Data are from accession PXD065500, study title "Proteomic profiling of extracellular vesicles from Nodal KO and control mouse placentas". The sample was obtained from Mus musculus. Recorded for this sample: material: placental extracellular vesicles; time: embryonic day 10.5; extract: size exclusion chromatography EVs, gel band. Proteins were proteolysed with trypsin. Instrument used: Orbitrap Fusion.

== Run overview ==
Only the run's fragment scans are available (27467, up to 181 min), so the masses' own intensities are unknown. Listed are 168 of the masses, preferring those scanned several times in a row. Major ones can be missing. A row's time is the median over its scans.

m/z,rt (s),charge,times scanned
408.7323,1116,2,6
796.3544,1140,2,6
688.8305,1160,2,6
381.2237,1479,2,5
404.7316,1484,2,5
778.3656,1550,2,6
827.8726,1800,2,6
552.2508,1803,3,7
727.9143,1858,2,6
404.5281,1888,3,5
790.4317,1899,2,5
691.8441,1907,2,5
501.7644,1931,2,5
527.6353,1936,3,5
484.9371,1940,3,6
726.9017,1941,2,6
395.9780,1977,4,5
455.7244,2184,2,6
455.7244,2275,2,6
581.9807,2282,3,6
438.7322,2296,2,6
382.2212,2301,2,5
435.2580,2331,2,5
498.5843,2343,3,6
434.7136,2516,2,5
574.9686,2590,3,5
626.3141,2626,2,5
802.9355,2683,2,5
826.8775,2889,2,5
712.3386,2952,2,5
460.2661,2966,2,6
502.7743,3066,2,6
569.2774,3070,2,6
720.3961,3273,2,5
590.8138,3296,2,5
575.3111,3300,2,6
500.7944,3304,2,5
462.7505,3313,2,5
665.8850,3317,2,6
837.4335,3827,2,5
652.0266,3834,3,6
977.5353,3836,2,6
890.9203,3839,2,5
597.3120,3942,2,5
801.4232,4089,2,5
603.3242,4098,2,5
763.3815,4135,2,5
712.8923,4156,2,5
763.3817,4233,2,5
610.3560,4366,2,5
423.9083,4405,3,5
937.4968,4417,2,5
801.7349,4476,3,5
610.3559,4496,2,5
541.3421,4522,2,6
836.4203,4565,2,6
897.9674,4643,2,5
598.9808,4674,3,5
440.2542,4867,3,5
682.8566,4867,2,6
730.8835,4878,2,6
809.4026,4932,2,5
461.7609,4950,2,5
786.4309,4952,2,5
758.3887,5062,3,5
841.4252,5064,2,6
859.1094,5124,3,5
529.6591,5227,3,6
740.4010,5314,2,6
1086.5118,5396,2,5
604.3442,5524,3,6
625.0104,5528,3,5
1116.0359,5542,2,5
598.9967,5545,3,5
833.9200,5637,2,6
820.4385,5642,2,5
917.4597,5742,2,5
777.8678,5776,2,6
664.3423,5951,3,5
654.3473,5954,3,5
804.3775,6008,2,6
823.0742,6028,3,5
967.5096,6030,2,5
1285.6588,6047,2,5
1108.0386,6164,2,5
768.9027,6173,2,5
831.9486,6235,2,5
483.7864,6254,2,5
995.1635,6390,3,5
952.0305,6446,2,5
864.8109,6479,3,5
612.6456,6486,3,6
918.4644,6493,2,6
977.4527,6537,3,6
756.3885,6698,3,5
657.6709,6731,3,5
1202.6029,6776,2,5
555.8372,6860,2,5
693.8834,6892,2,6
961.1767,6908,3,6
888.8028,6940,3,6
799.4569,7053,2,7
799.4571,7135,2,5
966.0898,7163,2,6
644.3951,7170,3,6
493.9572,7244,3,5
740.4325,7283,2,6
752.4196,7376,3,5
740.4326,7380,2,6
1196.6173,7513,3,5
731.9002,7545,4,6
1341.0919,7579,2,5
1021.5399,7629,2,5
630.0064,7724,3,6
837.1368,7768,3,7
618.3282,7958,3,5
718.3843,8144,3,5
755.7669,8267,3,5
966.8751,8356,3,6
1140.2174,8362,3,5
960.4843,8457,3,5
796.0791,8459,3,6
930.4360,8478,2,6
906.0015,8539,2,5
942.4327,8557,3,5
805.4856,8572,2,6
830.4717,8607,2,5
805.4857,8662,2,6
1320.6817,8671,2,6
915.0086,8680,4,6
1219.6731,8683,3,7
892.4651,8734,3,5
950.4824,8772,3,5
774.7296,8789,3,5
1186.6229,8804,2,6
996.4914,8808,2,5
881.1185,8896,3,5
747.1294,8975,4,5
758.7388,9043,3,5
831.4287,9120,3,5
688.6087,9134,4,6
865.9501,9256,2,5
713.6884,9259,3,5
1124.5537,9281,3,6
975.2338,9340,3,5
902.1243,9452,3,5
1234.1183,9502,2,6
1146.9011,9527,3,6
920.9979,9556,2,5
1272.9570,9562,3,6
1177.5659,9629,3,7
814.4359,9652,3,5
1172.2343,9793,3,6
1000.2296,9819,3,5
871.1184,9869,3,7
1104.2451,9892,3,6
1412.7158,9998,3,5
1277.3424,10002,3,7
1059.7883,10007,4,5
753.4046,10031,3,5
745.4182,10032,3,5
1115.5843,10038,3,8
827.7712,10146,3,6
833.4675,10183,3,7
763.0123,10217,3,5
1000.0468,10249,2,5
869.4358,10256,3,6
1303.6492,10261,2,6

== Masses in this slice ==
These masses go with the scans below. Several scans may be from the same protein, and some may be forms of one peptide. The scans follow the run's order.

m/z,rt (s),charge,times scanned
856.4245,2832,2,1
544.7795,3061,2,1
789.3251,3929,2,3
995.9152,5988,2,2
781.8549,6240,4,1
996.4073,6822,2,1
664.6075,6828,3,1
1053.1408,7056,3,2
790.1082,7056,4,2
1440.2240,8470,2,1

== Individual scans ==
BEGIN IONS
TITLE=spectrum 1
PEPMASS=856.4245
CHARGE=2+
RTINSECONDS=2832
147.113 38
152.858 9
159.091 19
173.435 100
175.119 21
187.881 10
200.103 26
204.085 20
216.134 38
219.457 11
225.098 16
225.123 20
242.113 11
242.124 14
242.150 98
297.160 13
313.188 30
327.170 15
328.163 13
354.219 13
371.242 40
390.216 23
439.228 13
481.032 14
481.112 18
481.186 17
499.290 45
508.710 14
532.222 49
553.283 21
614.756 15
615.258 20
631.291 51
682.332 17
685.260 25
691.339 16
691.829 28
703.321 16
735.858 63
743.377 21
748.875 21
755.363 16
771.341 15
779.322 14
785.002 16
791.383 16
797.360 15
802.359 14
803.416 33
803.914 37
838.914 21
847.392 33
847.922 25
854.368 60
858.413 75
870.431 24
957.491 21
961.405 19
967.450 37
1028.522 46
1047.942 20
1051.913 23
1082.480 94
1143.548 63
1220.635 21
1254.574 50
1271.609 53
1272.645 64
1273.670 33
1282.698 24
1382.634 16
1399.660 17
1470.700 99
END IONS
Fragment matches: 147.113 y1, 532.222 y4, 631.291 y5, 858.413 y7, 957.491 y8, 1028.522 y9, 1143.548 y10, 1271.609 y11, 1399.660 y12, 1470.700 y13, 735.858 y13^2+, 242.150 b2, 313.188 b3, 755.363 b7, 216.134 y2-H2O, 1254.574 y11-NH3, 1382.634 y12-NH3, 691.339 y12-H2O^2+, 691.829 y12-NH3^2+, 791.383 y14-NH3^2+, 225.123 b2-NH3, 847.922 p-NH3^2+, 200.103 int QA, 225.098 int HS, 328.163 int QAQ
Matches: {"LQAQQDAVNIVC[+58.0055]HSK": "90%"}

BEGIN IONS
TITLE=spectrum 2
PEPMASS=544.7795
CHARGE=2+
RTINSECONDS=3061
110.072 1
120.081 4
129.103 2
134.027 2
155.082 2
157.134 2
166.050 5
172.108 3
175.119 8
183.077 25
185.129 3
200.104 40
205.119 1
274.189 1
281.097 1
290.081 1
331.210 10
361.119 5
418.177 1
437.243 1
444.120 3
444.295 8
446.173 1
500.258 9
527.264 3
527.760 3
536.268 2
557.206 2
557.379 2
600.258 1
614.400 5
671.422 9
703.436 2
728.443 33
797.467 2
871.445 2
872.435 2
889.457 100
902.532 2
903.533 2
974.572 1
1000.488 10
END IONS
Fragment matches: 175.119 y1, 274.189 y2, 331.210 y3, 444.295 y4, 557.379 y5, 614.400 y6, 671.422 y7, 728.443 y8, 889.457 y9, 200.104 b2, 361.119 b3, 872.435 y9-NH3, 1000.488 y10-NH3, 183.077 b2-NH3, 172.108 a2, 536.268 p-NH3^2+, 290.081 int QC[+58.0055]
Matches: {"AQC[+58.0055]GGGLLGVR": "90%"}

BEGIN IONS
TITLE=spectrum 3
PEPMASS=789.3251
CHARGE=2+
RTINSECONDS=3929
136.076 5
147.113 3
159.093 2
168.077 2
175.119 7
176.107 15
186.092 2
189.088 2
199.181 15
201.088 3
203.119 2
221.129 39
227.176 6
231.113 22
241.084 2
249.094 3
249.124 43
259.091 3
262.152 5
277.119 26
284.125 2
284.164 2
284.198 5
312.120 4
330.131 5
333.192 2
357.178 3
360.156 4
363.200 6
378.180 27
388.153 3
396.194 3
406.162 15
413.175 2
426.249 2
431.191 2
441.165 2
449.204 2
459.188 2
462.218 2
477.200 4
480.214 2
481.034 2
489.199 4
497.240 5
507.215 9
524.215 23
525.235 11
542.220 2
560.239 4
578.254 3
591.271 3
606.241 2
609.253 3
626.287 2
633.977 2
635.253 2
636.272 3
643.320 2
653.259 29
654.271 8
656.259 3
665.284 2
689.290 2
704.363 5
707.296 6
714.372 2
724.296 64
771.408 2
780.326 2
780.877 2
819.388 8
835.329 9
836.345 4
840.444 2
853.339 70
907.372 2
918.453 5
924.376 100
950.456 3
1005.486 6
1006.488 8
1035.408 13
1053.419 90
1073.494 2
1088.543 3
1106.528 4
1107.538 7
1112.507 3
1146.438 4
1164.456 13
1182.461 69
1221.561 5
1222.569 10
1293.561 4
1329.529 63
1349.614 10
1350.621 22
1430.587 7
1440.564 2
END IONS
Fragment matches: 175.119 y1, 262.152 y2, 363.200 y3, 524.215 y4, 653.259 y5, 724.296 y6, 853.339 y7, 924.376 y8, 1053.419 y9, 1182.461 y10, 1329.529 y11, 1430.587 y12, 249.124 b2, 396.194 b3, 525.235 b4, 635.253 y5-H2O, 835.329 y7-H2O, 1035.408 y9-H2O, 1164.456 y10-H2O, 656.259 y11-H2O^2+, 231.113 b2-H2O, 378.180 b3-H2O, 636.272 b5-H2O, 836.345 b7-H2O, 221.129 a2, 497.240 a4, 780.326 p-H2O^2+, 189.088 int TS, 201.088 int EA, 241.084 int EE-H2O, 259.091 int EE, 277.119 int FE, 312.120 int EEA-H2O, 330.131 int EEA, 388.153 int FEE-H2O, 406.162 int FEE, 477.200 int FEEA, 507.215 int TFEE, 654.271 y5 13C
Matches: {"FTFEEAEAEC[+58.0055]TSR": "90%"}
Further peaks fit a co-eluting peptide: ILGADTSVDLEETGR [z=2] - 227.176 b2, 284.198 b3, 333.192 y3, 591.271 y5, 704.363 y6, 819.388 y7, 918.453 y8, 1005.486 y9, 1106.528 y10, 1221.561 y11, 1349.614 y13

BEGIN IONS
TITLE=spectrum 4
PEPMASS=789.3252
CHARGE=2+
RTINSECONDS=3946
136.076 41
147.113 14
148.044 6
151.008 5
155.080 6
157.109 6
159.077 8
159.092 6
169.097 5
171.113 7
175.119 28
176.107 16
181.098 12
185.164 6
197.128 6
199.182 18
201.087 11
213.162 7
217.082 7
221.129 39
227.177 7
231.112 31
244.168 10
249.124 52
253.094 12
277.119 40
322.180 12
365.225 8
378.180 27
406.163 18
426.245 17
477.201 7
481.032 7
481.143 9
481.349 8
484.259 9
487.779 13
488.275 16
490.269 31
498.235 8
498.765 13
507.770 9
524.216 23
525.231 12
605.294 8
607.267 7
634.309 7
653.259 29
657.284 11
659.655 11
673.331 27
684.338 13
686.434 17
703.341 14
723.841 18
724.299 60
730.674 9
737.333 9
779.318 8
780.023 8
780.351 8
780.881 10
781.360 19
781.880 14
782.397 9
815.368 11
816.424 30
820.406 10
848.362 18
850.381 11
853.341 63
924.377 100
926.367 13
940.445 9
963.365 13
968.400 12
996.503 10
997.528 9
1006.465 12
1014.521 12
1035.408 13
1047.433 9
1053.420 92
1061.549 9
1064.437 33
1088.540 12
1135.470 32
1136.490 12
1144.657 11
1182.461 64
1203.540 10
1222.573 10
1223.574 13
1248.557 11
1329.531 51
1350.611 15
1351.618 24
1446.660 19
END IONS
Same precursor as scan 3 and at about the same time. The peaks in common include that scan's y4, y5, y6, y7, y8, y9, y10 and y11.
Fragment matches: 175.119 y1, 524.216 y4, 653.259 y5, 724.299 y6, 853.341 y7, 924.377 y8, 1053.420 y9, 1182.461 y10, 1329.531 y11, 249.124 b2, 525.231 b4, 157.109 y1-H2O, 1035.408 y9-H2O, 231.112 b2-H2O, 378.180 b3-H2O, 221.129 a2, 406.163 int FEE, 477.201 int FEEA
Matches: {"FTFEEAEAEC[+58.0055]TSR": "90%"}

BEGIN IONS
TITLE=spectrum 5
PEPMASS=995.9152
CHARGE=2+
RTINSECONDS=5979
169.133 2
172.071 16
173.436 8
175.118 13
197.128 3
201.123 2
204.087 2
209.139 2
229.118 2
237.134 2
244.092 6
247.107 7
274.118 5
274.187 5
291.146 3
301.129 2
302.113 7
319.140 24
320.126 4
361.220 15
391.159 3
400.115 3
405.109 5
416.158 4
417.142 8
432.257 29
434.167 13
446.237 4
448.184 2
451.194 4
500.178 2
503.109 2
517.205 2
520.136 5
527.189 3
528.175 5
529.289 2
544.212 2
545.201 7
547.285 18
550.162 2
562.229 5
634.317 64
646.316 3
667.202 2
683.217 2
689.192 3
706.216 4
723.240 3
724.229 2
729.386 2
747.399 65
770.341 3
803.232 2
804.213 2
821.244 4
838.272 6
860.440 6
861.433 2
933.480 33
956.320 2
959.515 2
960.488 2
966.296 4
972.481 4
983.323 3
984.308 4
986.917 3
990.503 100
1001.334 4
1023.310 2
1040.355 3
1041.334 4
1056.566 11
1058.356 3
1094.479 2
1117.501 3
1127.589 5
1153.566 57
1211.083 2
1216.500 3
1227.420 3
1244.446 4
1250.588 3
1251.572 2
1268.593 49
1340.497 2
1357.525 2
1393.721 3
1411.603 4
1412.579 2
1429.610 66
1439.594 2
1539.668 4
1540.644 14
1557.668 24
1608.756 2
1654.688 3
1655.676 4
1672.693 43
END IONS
Fragment matches: 175.118 y1, 274.187 y2, 361.220 y3, 432.257 y4, 547.285 y5, 634.317 y6, 747.399 y7, 933.480 y8, 990.503 y9, 1153.566 y10, 1268.593 y11, 1429.610 y12, 1557.668 y13, 1672.693 y14, 172.071 b2, 319.140 b3, 434.167 b4, 562.229 b5, 723.240 b6, 838.272 b7, 1001.334 b8, 1058.356 b9, 1357.525 b11, 729.386 y7-H2O, 1250.588 y11-H2O, 1251.572 y11-NH3, 1411.603 y12-H2O, 1412.579 y12-NH3, 1539.668 y13-H2O, 1540.644 y13-NH3, 1654.688 y14-H2O, 1655.676 y14-NH3, 301.129 b3-H2O, 302.113 b3-NH3, 416.158 b4-H2O, 417.142 b4-NH3, 544.212 b5-H2O, 545.201 b5-NH3, 706.216 b6-NH3, 821.244 b7-NH3, 983.323 b8-H2O, 984.308 b8-NH3, 1041.334 b9-NH3, 1340.497 b11-NH3, 291.146 a3, 986.917 p-H2O^2+, 201.123 int LS, 244.092 int DQ, 320.126 int GFD, 391.159 int FDQ, 405.109 int DQC[+58.0055], 448.184 int GFDQ, 520.136 int DQC[+58.0055]D
Matches: {"NGFDQC[+58.0055]DYGWLSDASVR": "90%"}

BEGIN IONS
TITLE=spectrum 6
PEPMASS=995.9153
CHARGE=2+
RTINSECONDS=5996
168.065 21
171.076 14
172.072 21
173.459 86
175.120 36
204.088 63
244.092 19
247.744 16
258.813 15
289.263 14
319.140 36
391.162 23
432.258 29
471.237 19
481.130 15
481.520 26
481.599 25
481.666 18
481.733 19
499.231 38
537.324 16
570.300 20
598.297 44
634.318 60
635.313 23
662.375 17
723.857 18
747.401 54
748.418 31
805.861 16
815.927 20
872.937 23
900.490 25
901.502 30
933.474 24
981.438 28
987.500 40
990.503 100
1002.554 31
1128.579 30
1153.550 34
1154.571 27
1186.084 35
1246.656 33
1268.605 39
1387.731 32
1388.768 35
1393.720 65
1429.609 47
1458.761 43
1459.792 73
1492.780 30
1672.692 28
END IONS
Same precursor as scan 5 and at about the same time. Recurring here: scan 5's y4, y6, y7, y8, y9, y11, y12 and y14.
Fragment matches: 175.120 y1, 432.258 y4, 634.318 y6, 747.401 y7, 933.474 y8, 990.503 y9, 1268.605 y11, 1429.609 y12, 1672.692 y14, 172.072 b2, 319.140 b3, 391.162 int FDQ, 635.313 y6 13C
Matches: {"NGFDQC[+58.0055]DYGWLSDASVR": "90%"}

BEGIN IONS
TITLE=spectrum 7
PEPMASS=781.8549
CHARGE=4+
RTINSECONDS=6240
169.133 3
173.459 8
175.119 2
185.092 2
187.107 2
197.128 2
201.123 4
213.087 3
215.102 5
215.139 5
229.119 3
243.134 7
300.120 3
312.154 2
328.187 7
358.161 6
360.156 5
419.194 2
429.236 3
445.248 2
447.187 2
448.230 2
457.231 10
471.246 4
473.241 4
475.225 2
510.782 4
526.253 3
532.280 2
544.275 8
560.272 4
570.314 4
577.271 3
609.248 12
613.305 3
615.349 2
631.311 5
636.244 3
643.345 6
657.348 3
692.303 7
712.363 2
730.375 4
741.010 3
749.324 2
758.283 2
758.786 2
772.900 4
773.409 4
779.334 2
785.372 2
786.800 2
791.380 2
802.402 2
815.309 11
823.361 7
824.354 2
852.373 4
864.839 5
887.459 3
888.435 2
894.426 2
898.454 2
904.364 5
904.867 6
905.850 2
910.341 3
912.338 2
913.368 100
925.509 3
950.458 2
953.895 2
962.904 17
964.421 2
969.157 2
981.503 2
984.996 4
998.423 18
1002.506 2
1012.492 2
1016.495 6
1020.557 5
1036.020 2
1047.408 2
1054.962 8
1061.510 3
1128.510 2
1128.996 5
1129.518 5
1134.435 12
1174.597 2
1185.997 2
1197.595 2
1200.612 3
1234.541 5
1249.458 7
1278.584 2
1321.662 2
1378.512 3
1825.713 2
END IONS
Fragment matches: none made
Matches: no confident match

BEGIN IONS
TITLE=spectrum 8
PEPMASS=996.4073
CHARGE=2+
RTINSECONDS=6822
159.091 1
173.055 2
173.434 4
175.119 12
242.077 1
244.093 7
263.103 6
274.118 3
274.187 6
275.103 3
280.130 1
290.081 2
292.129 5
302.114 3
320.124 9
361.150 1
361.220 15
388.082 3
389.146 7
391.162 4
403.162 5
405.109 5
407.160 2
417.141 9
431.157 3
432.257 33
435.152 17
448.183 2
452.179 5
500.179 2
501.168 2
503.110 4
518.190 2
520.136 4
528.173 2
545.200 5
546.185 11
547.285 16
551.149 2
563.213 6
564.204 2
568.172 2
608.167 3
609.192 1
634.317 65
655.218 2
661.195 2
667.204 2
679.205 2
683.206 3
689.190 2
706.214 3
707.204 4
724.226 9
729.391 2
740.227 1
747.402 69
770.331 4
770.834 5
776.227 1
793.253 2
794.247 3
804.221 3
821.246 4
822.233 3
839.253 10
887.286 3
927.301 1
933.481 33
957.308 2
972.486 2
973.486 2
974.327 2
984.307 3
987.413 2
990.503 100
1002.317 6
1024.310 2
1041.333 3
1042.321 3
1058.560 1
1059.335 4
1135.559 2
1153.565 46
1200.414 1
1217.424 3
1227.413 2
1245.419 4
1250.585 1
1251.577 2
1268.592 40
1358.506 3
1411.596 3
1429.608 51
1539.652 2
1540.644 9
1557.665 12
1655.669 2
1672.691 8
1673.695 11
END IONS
Against scan 6, this peptide measures about 0.98 Da heavier. The peaks in common include that scan's y4, y6, y7, y8, y9, y11, y12 and y14. Moved by the same mass: scan 6's b2 to 173.055, b3 to 320.124.
Fragment matches: 175.119 y1, 274.187 y2, 361.220 y3, 432.257 y4, 547.285 y5, 634.317 y6, 747.402 y7, 933.481 y8, 990.503 y9, 1153.565 y10, 1268.592 y11, 1429.608 y12, 1557.665 y13, 1672.691 y14, 173.055 b2, 320.124 b3, 435.152 b4, 563.213 b5, 724.226 b6, 839.253 b7, 1002.317 b8, 1059.335 b9, 1245.419 b10, 1358.506 b11, 729.391 y7-H2O, 972.486 y9-H2O, 1135.559 y10-H2O, 1250.585 y11-H2O, 1251.577 y11-NH3, 1411.596 y12-H2O, 1539.652 y13-H2O, 1540.644 y13-NH3, 770.331 y13-H2O^2+, 1655.669 y14-NH3, 302.114 b3-H2O, 417.141 b4-H2O, 545.200 b5-H2O, 546.185 b5-NH3, 706.214 b6-H2O, 707.204 b6-NH3, 821.246 b7-H2O, 822.233 b7-NH3, 984.307 b8-H2O, 1041.333 b9-H2O, 1042.321 b9-NH3, 1227.413 b10-H2O, 292.129 a3, 407.160 a4, 974.327 a8, 1217.424 a10, 987.413 p-H2O^2+, 244.093 int DQ, 263.103 int FD, 290.081 int QC[+58.0055], 391.162 int FDQ, 405.109 int DQC[+58.0055], 448.183 int GFDQ, 520.136 int DQC[+58.0055]D, 568.172 int QC[+58.0055]DY, 159.091 imm. W, 770.834 y13-H2O^2+ 13C, 1673.695 y14 13C
Matches: {"N[+0.9840]GFDQC[+58.0055]DYGWLSDASVR": "90%"}

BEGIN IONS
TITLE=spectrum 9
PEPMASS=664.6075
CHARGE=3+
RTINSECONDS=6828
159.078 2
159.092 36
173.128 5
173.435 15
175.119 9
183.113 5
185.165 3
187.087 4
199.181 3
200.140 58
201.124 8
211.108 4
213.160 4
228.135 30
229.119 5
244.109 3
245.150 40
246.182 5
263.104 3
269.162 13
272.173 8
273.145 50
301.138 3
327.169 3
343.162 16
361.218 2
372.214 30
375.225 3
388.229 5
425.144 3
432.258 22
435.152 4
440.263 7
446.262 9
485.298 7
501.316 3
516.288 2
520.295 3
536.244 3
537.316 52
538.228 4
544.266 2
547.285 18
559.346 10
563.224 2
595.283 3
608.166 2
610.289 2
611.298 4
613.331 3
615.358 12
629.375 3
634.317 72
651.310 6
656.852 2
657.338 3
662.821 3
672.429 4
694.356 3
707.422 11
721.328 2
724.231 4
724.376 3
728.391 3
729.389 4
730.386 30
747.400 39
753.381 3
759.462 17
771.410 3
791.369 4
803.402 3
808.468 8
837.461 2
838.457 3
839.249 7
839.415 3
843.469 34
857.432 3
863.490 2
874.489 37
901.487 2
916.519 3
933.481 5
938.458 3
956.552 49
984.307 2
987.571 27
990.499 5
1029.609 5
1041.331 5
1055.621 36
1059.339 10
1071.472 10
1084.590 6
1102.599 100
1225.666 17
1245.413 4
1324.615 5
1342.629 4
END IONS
The same neutral mass as scan 8, in a different charge state and at about the same time. Shared peaks include scan 8's y1, y3, y4, y5, y6, y7, y8 and y9.
Fragment matches: 175.119 y1, 361.218 y3, 432.258 y4, 547.285 y5, 634.317 y6, 747.400 y7, 933.481 y8, 990.499 y9, 435.152 b4, 724.231 b6, 839.249 b7, 1059.339 b9, 1245.413 b10, 729.389 y7-H2O, 984.307 b8-H2O, 1041.331 b9-H2O, 159.092 imm. W
Matches: {"N[+0.9840]GFDQC[+58.0055]DYGWLSDASVR": "90%"}

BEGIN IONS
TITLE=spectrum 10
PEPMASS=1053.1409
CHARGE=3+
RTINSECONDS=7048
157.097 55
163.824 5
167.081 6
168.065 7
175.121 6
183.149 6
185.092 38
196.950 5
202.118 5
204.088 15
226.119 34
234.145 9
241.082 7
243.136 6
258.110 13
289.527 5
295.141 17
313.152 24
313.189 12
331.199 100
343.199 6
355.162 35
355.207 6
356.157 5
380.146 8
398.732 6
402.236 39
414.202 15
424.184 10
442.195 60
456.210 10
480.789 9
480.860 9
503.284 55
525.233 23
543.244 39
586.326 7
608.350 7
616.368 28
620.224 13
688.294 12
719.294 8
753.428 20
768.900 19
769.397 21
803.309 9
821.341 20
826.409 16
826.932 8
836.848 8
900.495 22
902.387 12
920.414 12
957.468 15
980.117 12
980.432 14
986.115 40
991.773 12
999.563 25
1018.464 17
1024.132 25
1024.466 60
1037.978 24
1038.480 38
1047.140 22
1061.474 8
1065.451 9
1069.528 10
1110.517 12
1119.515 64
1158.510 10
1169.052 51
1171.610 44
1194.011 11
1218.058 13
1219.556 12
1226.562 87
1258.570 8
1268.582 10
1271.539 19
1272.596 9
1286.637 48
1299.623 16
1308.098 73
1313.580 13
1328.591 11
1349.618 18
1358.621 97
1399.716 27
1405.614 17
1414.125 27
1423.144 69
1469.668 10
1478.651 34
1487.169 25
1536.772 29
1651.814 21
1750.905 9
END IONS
Fragment matches: 234.145 y2, 331.199 y3, 402.236 y4, 503.284 y5, 616.368 y6, 753.428 y7, 900.495 y8, 999.563 y9, 1171.610 y11, 1286.637 y12, 1399.716 y13, 1536.772 y14, 768.900 y14^2+, 1651.814 y15, 826.409 y15^2+, 1750.905 y16, 957.468 y17^2+, 1037.978 y18^2+, 1119.515 y19^2+, 1169.052 y20^2+, 1226.562 y21^2+, 1308.098 y22^2+, 1358.621 y23^2+, 1423.144 y24^2+, 1487.169 y25^2+, 991.773 y25^3+, 1024.132 y26^3+, 185.092 b2, 313.152 b3, 442.195 b4, 543.244 b5, 821.341 b7, 920.414 b8, 1271.539 b21^2+, 1414.125 b24^2+, 313.189 y3-H2O, 243.136 y5-H2O^2+, 1110.517 y19-H2O^2+, 1218.058 y21-NH3^2+, 1349.618 y23-H2O^2+, 1478.651 y25-NH3^2+, 167.081 b2-H2O, 295.141 b3-H2O, 424.184 b4-H2O, 525.233 b5-H2O, 688.294 b6-H2O, 902.387 b8-H2O, 1065.451 b9-H2O, 1194.011 b20-H2O^2+, 1405.614 b24-NH3^2+, 157.097 a2, 414.202 a4, 1047.140 p-H2O^3+, 226.119 int PQ, 258.110 int QE, 355.162 int PQE, 380.146 int TYD, 456.210 int PQET, 769.397 y14^2+ 13C, 1024.466 y26^3+ 13C, 1038.480 y18^2+ 13C
Matches: {"SPQETYDVYC[+58.0055]YVDHLDGDVFHITAPSK": "90%"}

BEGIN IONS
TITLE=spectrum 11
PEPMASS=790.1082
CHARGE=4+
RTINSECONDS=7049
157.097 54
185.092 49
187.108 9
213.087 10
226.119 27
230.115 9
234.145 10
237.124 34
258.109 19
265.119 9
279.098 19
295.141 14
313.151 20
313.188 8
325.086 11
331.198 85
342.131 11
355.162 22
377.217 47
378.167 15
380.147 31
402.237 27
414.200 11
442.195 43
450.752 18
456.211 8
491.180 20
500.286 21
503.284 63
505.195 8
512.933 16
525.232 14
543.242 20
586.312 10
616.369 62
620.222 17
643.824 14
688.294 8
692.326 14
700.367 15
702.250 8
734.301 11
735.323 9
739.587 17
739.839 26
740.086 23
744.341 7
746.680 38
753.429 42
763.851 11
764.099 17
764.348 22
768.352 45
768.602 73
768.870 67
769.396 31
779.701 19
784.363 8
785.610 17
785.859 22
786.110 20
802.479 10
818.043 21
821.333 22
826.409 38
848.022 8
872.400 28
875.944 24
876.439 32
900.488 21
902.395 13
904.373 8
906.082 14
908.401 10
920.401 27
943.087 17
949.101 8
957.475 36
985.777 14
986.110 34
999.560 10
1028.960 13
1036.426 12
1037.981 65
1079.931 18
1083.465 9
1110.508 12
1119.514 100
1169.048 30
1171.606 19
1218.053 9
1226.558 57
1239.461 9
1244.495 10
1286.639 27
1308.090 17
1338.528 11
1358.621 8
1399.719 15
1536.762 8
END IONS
The same neutral mass as scan 10, at another charge and at about the same time. The peaks in common include scan 10's y15^2+, y17^2+, y18^2+, y19^2+, y20^2+, y21^2+, y22^2+ and y23^2+.
Fragment matches: 234.145 y2, 331.198 y3, 402.237 y4, 503.284 y5, 616.369 y6, 753.429 y7, 377.217 y7^2+, 900.488 y8, 450.752 y8^2+, 999.560 y9, 500.286 y9^2+, 1171.606 y11, 586.312 y11^2+, 1286.639 y12, 643.824 y12^2+, 1399.719 y13, 700.367 y13^2+, 512.933 y14^3+, 826.409 y15^2+, 875.944 y16^2+, 957.475 y17^2+, 1037.981 y18^2+, 692.326 y18^3+, 1119.514 y19^2+, 746.680 y19^3+, 1169.048 y20^2+, 779.701 y20^3+, 1226.558 y21^2+, 818.043 y21^3+, 1308.090 y22^2+, 872.400 y22^3+, 1358.621 y23^2+, 906.082 y23^3+, 949.101 y24^3+, 768.352 y26^4+, 185.092 b2, 313.151 b3, 442.195 b4, 543.242 b5, 821.333 b7, 920.401 b8, 1083.465 b9, 1079.931 b18^2+, 848.022 b21^3+, 943.087 b24^3+, 313.188 y3-H2O, 1110.508 y19-H2O^2+, 1218.053 y21-NH3^2+, 295.141 b3-H2O, 525.232 b5-H2O, 688.294 b6-H2O, 902.395 b8-H2O, 157.097 a2, 414.200 a4, 785.610 p-H2O^4+, 785.859 p-NH3^4+, 226.119 int PQ, 230.115 int QE-CO, 237.124 int TY-CO, 258.109 int QE, 265.119 int TY, 279.098 int YD, 325.086 int YC[+58.0055], 355.162 int PQE, 378.167 int YDV, 380.147 int TYD, 456.211 int PQET, 734.301 int PQETYD, 768.602 y26^4+ 13C, 786.110 p-NH3^4+ 13C, 876.439 y16^2+ 13C
Matches: {"SPQETYDVYC[+58.0055]YVDHLDGDVFHITAPSK": "90%"}

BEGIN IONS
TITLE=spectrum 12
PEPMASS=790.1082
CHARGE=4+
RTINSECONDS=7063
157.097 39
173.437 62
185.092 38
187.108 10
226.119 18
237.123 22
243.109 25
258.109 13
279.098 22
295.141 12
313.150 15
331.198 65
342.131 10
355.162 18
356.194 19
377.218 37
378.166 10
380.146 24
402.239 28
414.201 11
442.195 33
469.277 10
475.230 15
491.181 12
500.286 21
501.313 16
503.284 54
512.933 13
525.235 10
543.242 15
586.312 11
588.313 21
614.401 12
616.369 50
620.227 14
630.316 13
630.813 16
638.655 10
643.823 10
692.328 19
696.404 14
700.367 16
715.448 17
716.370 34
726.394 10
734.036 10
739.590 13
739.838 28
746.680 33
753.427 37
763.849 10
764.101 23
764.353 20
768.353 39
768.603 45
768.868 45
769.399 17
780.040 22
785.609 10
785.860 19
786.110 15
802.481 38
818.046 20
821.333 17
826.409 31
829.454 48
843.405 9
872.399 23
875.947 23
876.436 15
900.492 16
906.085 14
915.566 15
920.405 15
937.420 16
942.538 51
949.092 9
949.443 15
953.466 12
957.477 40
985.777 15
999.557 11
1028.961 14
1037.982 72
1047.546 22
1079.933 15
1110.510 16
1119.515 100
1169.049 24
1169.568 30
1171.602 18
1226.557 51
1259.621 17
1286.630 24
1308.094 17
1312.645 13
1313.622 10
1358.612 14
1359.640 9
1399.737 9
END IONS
Same precursor as scan 11 and at about the same time. Shared peaks include that scan's y21^2+, y21^3+, y22^2+, y22^3+, y23^2+, y23^3+, y24^3+ and y26^4+.
Fragment matches: 331.198 y3, 402.239 y4, 503.284 y5, 616.369 y6, 753.427 y7, 377.218 y7^2+, 900.492 y8, 999.557 y9, 500.286 y9^2+, 1171.602 y11, 586.312 y11^2+, 1286.630 y12, 643.823 y12^2+, 1399.737 y13, 700.367 y13^2+, 512.933 y14^3+, 826.409 y15^2+, 875.947 y16^2+, 957.477 y17^2+, 638.655 y17^3+, 1037.982 y18^2+, 692.328 y18^3+, 1119.515 y19^2+, 746.680 y19^3+, 1169.049 y20^2+, 1226.557 y21^2+, 818.046 y21^3+, 1308.094 y22^2+, 872.399 y22^3+, 1358.612 y23^2+, 906.085 y23^3+, 949.092 y24^3+, 768.353 y26^4+, 185.092 b2, 313.150 b3, 442.195 b4, 543.242 b5, 821.333 b7, 920.405 b8, 1079.933 b18^2+, 1110.510 y19-H2O^2+, 295.141 b3-H2O, 525.235 b5-H2O, 157.097 a2, 414.201 a4, 785.609 p-H2O^4+, 785.860 p-NH3^4+, 226.119 int PQ, 258.109 int QE, 279.098 int YD, 355.162 int PQE, 378.166 int YDV, 380.146 int TYD, 768.603 y26^4+ 13C, 786.110 p-NH3^4+ 13C, 876.436 y16^2+ 13C, 1169.568 y20^2+ 13C
Matches: {"SPQETYDVYC[+58.0055]YVDHLDGDVFHITAPSK": "90%"}

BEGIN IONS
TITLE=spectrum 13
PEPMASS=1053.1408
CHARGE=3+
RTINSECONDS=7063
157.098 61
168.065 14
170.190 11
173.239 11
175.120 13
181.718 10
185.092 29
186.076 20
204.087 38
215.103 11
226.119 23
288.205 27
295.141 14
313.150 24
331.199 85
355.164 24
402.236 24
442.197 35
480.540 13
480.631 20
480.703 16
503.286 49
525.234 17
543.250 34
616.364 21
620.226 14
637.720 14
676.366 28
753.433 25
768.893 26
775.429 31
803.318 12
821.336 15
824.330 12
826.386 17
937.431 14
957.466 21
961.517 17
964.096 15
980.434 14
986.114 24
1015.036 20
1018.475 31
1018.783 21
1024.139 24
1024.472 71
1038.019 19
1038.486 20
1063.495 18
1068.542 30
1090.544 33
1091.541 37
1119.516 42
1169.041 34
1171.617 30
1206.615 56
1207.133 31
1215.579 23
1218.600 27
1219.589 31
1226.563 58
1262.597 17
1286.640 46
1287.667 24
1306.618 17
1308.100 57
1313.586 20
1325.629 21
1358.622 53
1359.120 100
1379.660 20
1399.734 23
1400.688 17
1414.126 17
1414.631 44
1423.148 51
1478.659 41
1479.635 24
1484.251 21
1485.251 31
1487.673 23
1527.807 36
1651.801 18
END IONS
The same precursor as scan 10 and at about the same time. Recurring here: that scan's y17^2+, y19^2+, y20^2+, y21^2+, y22^2+, y23^2+, y24^2+ and y26^3+.
Fragment matches: 331.199 y3, 402.236 y4, 503.286 y5, 616.364 y6, 753.433 y7, 1171.617 y11, 1286.640 y12, 1399.734 y13, 768.893 y14^2+, 1651.801 y15, 957.466 y17^2+, 1119.516 y19^2+, 1169.041 y20^2+, 1226.563 y21^2+, 1308.100 y22^2+, 1358.622 y23^2+, 1423.148 y24^2+, 1024.139 y26^3+, 185.092 b2, 313.150 b3, 442.197 b4, 543.250 b5, 821.336 b7, 1414.126 b24^2+, 1414.631 y24-NH3^2+, 1478.659 y25-NH3^2+, 295.141 b3-H2O, 525.234 b5-H2O, 803.318 b7-H2O, 157.098 a2, 215.103 int DV, 226.119 int PQ, 355.164 int PQE, 1024.472 y26^3+ 13C, 1359.120 y23^2+ 13C
Matches: {"SPQETYDVYC[+58.0055]YVDHLDGDVFHITAPSK": "90%"}

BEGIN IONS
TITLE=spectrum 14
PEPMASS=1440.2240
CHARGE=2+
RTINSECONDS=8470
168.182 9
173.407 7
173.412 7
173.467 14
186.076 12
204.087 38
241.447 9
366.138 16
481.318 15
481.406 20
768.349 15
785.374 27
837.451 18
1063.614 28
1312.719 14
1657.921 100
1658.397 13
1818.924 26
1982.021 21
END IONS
Fragment matches: 837.451 y8, 1063.614 y10, 1657.921 y16, 1818.924 y17, 1982.021 y18, 785.374 b7, 768.349 b7-NH3
Matches: {"EAILNDEIYC[+58.0055]PPETAVLLASYAVQAK": "60%"}

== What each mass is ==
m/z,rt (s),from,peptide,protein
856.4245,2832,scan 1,LQAQQDAVNIVC[+58.0055]HSK,Psmd4
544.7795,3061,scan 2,AQC[+58.0055]GGGLLGVR,Vcan
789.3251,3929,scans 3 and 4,FTFEEAEAEC[+58.0055]TSR,Vcan
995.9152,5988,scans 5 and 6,NGFDQC[+58.0055]DYGWLSDASVR,Vcan
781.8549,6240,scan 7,unknown,-
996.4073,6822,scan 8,N[+0.9840]GFDQC[+58.0055]DYGWLSDASVR,Vcan
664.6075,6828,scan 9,N[+0.9840]GFDQC[+58.0055]DYGWLSDASVR,Vcan
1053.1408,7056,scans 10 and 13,SPQETYDVYC[+58.0055]YVDHLDGDVFHITAPSK,Vcan
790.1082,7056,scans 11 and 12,SPQETYDVYC[+58.0055]YVDHLDGDVFHITAPSK,Vcan
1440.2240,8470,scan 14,EAILNDEIYC[+58.0055]PPETAVLLASYAVQAK (uncertain),"Rdx, if the peptide is right"

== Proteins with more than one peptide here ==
- Scans 2, 3, 4, 5, 6, 8, 9, 10, 11, 12 and 13: 4 peptides of Versican core protein (Vcan, Q62059). These scans cover residues 234-273, 289-305 and 313-323 of its 3357 residues.